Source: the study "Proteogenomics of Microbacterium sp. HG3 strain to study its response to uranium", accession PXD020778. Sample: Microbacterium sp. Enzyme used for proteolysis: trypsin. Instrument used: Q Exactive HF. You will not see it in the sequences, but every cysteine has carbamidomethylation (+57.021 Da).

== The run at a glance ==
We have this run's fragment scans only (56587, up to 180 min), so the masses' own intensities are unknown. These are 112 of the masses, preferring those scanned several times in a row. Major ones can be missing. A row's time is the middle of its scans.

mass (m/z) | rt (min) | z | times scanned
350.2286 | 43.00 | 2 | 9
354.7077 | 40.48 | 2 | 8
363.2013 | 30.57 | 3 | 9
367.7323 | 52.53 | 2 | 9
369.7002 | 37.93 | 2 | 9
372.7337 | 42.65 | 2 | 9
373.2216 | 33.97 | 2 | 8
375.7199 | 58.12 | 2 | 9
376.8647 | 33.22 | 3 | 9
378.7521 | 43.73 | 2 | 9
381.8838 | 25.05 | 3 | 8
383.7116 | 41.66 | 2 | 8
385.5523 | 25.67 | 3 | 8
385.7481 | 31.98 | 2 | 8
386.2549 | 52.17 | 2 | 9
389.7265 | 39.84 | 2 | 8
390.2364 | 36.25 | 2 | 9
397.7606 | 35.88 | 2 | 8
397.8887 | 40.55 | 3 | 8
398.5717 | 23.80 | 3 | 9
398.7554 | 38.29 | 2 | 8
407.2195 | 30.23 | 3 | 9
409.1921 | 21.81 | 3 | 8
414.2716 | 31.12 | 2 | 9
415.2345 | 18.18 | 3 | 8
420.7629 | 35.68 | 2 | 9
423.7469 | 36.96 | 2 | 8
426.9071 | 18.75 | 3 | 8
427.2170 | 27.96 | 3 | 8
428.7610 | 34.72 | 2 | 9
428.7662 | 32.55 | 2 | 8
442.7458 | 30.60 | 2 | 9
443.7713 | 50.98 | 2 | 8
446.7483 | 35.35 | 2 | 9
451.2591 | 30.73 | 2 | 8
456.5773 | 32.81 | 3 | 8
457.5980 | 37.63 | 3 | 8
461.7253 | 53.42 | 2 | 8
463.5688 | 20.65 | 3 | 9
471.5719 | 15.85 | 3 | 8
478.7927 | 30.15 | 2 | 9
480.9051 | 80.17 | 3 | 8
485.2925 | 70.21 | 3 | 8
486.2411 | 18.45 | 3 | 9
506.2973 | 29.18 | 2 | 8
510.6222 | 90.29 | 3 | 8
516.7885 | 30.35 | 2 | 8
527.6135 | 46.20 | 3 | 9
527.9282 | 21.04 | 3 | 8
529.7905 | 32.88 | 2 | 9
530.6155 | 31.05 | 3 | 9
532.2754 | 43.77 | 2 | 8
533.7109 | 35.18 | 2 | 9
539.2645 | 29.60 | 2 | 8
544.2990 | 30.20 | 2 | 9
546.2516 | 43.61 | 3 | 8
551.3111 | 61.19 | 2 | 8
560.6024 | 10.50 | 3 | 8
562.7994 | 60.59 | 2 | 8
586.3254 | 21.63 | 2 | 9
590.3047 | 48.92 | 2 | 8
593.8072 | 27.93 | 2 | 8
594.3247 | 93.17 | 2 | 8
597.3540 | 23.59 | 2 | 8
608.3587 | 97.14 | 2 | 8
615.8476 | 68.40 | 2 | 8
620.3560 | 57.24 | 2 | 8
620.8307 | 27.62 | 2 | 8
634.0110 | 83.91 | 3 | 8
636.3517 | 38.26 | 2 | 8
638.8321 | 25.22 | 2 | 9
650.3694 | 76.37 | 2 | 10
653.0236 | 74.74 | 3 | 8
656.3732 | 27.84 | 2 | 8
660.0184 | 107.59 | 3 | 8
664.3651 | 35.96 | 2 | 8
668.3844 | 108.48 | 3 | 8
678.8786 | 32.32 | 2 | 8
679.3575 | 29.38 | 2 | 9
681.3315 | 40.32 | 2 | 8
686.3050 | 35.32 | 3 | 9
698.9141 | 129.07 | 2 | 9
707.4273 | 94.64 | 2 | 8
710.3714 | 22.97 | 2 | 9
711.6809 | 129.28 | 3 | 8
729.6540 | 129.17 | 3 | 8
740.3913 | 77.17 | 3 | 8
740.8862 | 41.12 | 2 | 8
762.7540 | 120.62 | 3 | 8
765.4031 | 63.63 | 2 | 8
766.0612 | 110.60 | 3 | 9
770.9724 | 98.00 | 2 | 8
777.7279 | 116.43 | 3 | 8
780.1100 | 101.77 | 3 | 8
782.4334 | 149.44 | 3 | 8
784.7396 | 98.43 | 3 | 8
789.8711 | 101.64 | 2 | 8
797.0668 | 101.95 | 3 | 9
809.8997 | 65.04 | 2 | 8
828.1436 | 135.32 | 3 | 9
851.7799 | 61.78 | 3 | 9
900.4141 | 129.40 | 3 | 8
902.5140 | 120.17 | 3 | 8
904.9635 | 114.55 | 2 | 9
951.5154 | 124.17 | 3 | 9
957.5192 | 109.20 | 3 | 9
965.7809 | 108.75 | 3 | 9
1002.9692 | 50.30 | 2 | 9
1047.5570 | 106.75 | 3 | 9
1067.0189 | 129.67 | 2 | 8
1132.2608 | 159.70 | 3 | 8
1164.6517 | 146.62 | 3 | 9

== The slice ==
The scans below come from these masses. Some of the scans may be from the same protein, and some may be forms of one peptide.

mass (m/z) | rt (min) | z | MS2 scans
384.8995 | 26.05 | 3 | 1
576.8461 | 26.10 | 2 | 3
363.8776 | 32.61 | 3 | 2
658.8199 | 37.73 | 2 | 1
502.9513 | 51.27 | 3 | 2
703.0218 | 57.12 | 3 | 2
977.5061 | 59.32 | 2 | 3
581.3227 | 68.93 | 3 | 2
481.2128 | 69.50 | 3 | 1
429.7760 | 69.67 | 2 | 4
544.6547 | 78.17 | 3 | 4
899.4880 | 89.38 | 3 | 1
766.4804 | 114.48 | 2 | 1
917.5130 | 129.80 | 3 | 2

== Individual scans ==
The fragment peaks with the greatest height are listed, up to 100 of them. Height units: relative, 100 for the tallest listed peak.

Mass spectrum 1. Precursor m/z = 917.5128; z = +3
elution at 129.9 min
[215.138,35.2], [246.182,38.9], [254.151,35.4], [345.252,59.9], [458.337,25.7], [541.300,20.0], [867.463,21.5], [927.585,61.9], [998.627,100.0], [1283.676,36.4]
Peptide candidates:
#1 ITGITDDPKAAAELADAVADQLIIVVK [60%]
Marked peaks:
* 998.627 = y9
* 927.585 = y8
* 345.252 = y3
* 246.182 = y2
* 254.151 = b3-H2O
* 215.138 = b2
* 458.337 = y4

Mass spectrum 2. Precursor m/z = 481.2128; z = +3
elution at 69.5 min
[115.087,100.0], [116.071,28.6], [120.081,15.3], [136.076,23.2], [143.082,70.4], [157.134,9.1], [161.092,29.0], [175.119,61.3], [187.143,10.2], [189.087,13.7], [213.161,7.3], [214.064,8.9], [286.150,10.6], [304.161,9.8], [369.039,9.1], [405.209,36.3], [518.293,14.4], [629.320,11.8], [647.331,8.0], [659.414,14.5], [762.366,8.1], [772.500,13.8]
Peptide candidates:
#1 (ac)-MTDQDAGYETIR [60%]
Marked peaks:
* 175.119 = y1
* 405.209 = y7^2
* 136.076 = imm(Y)
* 518.293 = y4

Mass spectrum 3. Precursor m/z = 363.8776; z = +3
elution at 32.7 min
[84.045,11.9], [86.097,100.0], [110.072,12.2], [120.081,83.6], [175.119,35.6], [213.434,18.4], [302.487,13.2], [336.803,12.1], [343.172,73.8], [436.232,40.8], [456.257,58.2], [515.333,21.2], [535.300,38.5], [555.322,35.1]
Peptide candidates:
#1 RADIVVFNR [99%]
Marked peaks:
* 86.097 = imm(L/I)
* 120.081 = imm(F)
* 343.172 = b3
* 456.257 = b4
* 436.232 = y3
* 535.300 = y4
* 175.119 = y1
* 555.322 = b5

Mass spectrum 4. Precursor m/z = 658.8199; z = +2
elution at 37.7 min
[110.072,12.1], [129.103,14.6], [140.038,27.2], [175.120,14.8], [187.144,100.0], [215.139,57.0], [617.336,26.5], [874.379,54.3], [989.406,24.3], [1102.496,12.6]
Peptide candidates:
#1 TLIDPN(deam)ATDEAR [80%]
Marked peaks:
* 187.144 = a2
* 215.139 = b2
* 874.379 = y8
* 989.406 = y9
* 175.120 = y1
* 1102.496 = y10

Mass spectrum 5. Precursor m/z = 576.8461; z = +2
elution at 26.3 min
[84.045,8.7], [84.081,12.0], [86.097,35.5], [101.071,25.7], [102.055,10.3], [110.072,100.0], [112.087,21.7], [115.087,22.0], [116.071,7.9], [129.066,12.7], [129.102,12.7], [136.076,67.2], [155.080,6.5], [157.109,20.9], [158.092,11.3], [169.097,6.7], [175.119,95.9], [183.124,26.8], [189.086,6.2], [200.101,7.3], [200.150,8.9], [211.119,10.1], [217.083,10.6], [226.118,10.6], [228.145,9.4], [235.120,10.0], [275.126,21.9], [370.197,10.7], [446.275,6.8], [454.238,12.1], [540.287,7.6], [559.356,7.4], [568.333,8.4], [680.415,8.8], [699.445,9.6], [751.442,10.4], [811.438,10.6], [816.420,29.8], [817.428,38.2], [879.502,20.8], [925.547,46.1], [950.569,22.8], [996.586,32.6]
Peptide candidates:
#1 RAPEIIAQVR [99%]
Marked peaks:
* 175.119 = y1
* 925.547 = y8
* 86.097 = imm(L/I)
* 996.586 = y9
* 101.071 = imm(Q)
* 112.087 = imm(R-NH3)
* 157.109 = y1-H2O
* 879.502 = b8
* 454.238 = b4
* 158.092 = y1-NH3
* 751.442 = b7
* 102.055 = imm(E)
* 211.119 = b2-NH3
* 699.445 = y6
* 228.145 = b2
* 200.150 = a2
* 680.415 = b6
* 84.045 = imm(E-H2O)
* 568.333 = precursor-NH3^2

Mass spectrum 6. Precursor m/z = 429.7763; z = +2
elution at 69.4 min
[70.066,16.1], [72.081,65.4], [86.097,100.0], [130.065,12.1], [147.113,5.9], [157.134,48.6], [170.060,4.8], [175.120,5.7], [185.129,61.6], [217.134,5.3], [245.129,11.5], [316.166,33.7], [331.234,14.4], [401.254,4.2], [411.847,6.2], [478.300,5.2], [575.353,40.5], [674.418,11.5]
Peptide candidates:
#1 LAVPFALK [99%]
Marked peaks:
* 86.097 = imm(L/I)
* 72.081 = imm(V)
* 185.129 = b2
* 157.134 = a2
* 575.353 = y5
* 316.166 = internal PFA
* 70.066 = imm(P)
* 331.234 = y3
* 245.129 = internal PF
* 674.418 = y6
* 147.113 = y1
* 217.134 = internal PF-CO
* 478.300 = y4

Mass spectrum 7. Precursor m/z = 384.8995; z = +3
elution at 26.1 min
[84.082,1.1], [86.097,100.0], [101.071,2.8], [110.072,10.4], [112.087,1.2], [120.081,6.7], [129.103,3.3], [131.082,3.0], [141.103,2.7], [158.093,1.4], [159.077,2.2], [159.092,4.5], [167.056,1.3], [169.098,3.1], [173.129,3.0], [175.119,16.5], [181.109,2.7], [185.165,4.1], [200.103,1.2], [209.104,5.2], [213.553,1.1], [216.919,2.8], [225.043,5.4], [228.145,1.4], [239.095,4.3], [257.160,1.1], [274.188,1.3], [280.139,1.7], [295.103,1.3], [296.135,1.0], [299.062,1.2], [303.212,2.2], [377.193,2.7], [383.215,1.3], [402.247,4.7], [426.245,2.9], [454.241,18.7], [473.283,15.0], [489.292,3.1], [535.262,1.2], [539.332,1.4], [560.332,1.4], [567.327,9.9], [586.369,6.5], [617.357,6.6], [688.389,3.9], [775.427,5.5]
The same neutral mass as scan 5, in a different charge state and at about the same time. Recurring here: scan 5's b2, b4 and y1.
Peptide candidates:
#1 RAPEIIAQVR [99%]
Marked peaks:
* 86.097 = imm(L/I)
* 454.241 = b4
* 175.119 = y1
* 473.283 = y4
* 567.327 = b5
* 586.369 = y5
* 402.247 = y3
* 169.098 = internal AP
* 426.245 = a4
* 101.071 = imm(Q)
* 141.103 = internal AP-CO
* 228.145 = b2
* 539.332 = a5
* 158.093 = y1-NH3
* 274.188 = y2
* 112.087 = imm(R-NH3)
* 200.103 = internal AQ
* 257.160 = y2-NH3

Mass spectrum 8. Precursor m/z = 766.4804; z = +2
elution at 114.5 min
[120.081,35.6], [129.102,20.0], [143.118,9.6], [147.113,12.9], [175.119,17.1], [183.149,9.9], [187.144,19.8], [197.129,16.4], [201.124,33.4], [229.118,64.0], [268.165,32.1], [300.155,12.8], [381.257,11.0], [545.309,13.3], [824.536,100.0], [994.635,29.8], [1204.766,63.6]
Peptide candidates:
#1 VEVPLGLPLLVGGIR [90%]
Marked peaks:
* 824.536 = y8
* 229.118 = b2
* 1204.766 = y12
* 201.124 = a2
* 268.165 = internal PLG
* 994.635 = y10
* 175.119 = y1
* 197.129 = internal VP

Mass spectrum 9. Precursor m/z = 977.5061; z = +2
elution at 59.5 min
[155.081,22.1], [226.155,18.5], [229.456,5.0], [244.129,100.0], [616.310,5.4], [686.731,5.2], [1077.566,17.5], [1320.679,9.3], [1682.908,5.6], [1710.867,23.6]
Peptide candidates:
#1 GIGSAFTPKPGQGPSNTLPGA [60%]
Marked peaks:
* 244.129 = y3
* 1710.867 = b18
* 155.081 = internal PG
* 226.155 = internal PK
* 1320.679 = y14
* 616.310 = b7-H2O

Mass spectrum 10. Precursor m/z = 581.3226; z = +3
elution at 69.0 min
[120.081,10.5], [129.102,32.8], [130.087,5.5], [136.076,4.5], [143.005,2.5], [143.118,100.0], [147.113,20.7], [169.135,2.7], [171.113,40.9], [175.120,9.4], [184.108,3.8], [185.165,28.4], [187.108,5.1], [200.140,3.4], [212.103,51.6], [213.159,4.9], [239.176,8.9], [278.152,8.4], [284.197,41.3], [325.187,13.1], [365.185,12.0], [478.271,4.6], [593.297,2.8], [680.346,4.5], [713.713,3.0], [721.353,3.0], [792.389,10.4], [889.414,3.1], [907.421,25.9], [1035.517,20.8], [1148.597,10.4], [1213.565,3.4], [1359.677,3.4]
Peptide candidates:
#1 GLLVPNIKDAQDLSMK [99%]
Marked peaks:
* 143.118 = a2
* 212.103 = internal PN
* 284.197 = b3
* 171.113 = b2
* 129.102 = y1-H2O
* 185.165 = internal LV-CO
* 907.421 = y8
* 1035.517 = y9
* 147.113 = y1
* 325.187 = internal PNI
* 365.185 = y3
* 792.389 = y7
* 1148.597 = y10
* 278.152 = y2
* 130.087 = y1-NH3
* 213.159 = internal LV
* 478.271 = y4
* 680.346 = y12^2
* 184.108 = internal PN-CO
* 1359.677 = y12
* 889.414 = y8-H2O
* 721.353 = y6
* 593.297 = y5

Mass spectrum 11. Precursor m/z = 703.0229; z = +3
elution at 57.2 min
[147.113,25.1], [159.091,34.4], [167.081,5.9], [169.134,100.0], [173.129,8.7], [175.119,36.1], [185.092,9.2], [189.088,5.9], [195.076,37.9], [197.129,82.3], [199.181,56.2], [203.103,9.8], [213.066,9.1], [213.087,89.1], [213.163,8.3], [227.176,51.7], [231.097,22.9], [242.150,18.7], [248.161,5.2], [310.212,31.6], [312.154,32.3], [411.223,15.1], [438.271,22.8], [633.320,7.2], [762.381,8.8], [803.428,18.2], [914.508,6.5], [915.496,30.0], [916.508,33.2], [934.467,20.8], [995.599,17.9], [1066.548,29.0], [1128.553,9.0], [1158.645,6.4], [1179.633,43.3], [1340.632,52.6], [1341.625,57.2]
Peptide candidates:
#1 ETVPVLQPDGHMVATEVER [90%]
Marked peaks:
* 213.087 = b2-H2O
* 1341.625 = y12 M+1
* 1340.632 = y12
* 175.119 = y1
* 312.154 = b3-H2O
* 310.212 = internal PVL
* 231.097 = b2
* 438.271 = internal PVLQ
* 934.467 = y8
* 803.428 = y7
* 203.103 = a2
* 1128.553 = y10
* 633.320 = y5

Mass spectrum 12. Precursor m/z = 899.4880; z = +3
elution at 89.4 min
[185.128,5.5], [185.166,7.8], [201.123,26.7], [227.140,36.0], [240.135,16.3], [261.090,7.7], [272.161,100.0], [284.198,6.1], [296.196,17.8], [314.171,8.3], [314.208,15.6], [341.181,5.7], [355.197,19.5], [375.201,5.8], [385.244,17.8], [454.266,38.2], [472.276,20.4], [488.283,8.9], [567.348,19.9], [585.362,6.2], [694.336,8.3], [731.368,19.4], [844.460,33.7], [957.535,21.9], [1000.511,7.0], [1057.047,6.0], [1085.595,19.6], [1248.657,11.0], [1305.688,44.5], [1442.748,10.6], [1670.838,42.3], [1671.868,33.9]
Peptide candidates:
#1 TAVLSLLAEKPMHGYQIINEIAER [98%]
Marked peaks:
* 272.161 = b3
* 1305.688 = y11
* 1670.838 = y14
* 454.266 = b5-H2O
* 844.460 = y7
* 201.123 = internal LS
* 957.535 = y8
* 472.276 = b5
* 567.348 = b6-H2O
* 1085.595 = y9
* 355.197 = internal EKP
* 731.368 = y6
* 296.196 = internal LSL-H2O
* 385.244 = b4
* 314.208 = internal LSL
* 1248.657 = y10
* 1442.748 = y12
* 488.283 = y4
* 314.171 = internal LAE
* 585.362 = b6
* 284.198 = internal AVL
* 375.201 = y3
* 185.128 = internal LA

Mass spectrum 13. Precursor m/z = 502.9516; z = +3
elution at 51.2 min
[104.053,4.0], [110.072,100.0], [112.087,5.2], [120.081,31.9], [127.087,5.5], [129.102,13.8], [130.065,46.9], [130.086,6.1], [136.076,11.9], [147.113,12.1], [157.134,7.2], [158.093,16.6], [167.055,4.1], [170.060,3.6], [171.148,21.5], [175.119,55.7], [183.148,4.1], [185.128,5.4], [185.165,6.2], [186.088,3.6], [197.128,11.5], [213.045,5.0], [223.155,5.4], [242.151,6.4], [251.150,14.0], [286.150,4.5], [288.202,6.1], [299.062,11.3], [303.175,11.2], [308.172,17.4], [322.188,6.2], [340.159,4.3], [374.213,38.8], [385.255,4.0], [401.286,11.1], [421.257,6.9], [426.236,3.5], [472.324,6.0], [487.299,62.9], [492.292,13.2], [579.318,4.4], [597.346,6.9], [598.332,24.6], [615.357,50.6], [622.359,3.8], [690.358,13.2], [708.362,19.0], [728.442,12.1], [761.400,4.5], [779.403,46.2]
Peptide candidates:
#1 VAHLASEALQLAQR [99%]
Marked peaks:
* 110.072 = imm(H)
* 487.299 = y4
* 175.119 = y1
* 615.357 = y5
* 779.403 = b8
* 374.213 = y3
* 598.332 = y5-NH3
* 708.362 = b7
* 308.172 = b3
* 158.093 = y1-NH3
* 251.150 = internal HL
* 690.358 = b7-H2O
* 492.292 = b5
* 728.442 = y6
* 303.175 = y2
* 157.134 = internal LA-CO
* 421.257 = b4
* 242.151 = internal LQ
* 322.188 = internal AHL
* 223.155 = internal HL-CO
* 185.128 = internal LA
* 112.087 = imm(R-NH3)
* 286.150 = y2-NH3
* 761.400 = b8-H2O
* 579.318 = b6

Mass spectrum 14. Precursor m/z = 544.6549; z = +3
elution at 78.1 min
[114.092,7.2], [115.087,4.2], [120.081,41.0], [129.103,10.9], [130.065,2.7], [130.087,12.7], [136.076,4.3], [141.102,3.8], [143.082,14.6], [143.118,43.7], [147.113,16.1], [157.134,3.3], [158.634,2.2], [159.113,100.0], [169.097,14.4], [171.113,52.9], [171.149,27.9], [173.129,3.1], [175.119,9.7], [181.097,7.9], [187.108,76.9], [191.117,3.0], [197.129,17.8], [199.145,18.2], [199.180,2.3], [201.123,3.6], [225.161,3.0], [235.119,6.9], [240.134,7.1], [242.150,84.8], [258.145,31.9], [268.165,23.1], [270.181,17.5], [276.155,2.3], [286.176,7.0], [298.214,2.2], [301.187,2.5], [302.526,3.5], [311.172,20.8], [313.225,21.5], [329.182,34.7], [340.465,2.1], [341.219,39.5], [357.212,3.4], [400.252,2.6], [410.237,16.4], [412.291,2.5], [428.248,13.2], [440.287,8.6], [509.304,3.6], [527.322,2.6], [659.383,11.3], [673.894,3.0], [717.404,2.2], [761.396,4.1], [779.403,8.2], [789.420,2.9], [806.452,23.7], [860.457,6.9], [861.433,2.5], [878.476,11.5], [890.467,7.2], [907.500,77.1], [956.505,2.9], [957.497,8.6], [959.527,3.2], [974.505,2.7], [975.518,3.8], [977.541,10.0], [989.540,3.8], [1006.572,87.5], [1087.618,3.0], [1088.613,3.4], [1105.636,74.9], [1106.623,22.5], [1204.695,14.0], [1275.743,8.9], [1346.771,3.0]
Peptide candidates:
#1 VSVAAVVVTFNRLEK [99%]
Marked peaks:
* 159.113 = a2
* 1006.572 = y8
* 242.150 = internal VAA
* 907.500 = y7
* 187.108 = b2
* 1105.636 = y9
* 171.113 = internal VA
* 143.118 = internal VA-CO
* 120.081 = imm(F)
* 341.219 = internal VAAV
* 329.182 = internal SVAA
* 258.145 = y2-H2O
* 171.149 = internal VV-CO
* 806.452 = y6
* 268.165 = b3-H2O
* 199.145 = internal VV
* 270.181 = internal AVV
* 410.237 = b5-H2O
* 147.113 = y1
* 143.082 = internal AA
* 169.097 = b2-H2O
* 1204.695 = y10
* 428.248 = b5
* 130.087 = y1-NH3
* 659.383 = y5
* 129.103 = y1-H2O
* 1275.743 = y11
* 890.467 = y7-NH3
* 286.176 = b3
* 115.087 = internal AA-CO
* 989.540 = y8-NH3
* 201.123 = internal VT
* 509.304 = b6-H2O
* 1088.613 = y9-NH3
* 357.212 = b4
* 173.129 = internal VT-CO
* 1346.771 = y12
* 1087.618 = b11
* 673.894 = y12^2
* 789.420 = y6-NH3
* 527.322 = b6
* 400.252 = a5
* 276.155 = y2
* 298.214 = internal VVV

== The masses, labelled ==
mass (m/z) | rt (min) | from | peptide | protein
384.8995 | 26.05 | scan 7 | RAPEIIAQVR | Uncharacterized protein (A0ACD4B225)
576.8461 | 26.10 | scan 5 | RAPEIIAQVR | Uncharacterized protein (A0ACD4B225)
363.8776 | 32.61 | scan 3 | RADIVVFNR | -
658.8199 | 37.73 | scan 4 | TLIDPN(deam)ATDEAR (uncertain) | -
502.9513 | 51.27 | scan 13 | VAHLASEALQLAQR | Uncharacterized protein (A0ACD4B225)
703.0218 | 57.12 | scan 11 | ETVPVLQPDGHMVATEVER | -
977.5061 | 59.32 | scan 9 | GIGSAFTPKPGQGPSNTLPGA (uncertain) | -
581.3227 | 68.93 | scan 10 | GLLVPNIKDAQDLSMK | -
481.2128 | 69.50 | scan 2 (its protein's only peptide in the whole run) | (ac)-MTDQDAGYETIR (uncertain) | Probable enoyl-CoA hydratase echA8 (A0A147F516), if the peptide is right (rests on one peptide)
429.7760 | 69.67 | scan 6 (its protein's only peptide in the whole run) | LAVPFALK | dapB (rests on one peptide)
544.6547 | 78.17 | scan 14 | VSVAAVVVTFNRLEK | -
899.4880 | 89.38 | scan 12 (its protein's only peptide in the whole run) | TAVLSLLAEKPMHGYQIINEIAER | PadR family transcriptional regulator (A0AAJ5VBQ6) (rests on one peptide)
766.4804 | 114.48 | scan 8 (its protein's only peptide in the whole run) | VEVPLGLPLLVGGIR | ABC transporter permease (A0AAD3X1F4) (rests on one peptide)
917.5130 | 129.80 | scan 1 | ITGITDDPKAAAELADAVADQLIIVVK (uncertain) | -

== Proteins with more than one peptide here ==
- Scans 5, 7 and 13: 2 peptides of Uncharacterized protein (NMQ05_11275, A0ACD4B225, Microbacterium maritypicum). These scans cover residues 125-134 and 378-391 of its 442 residues.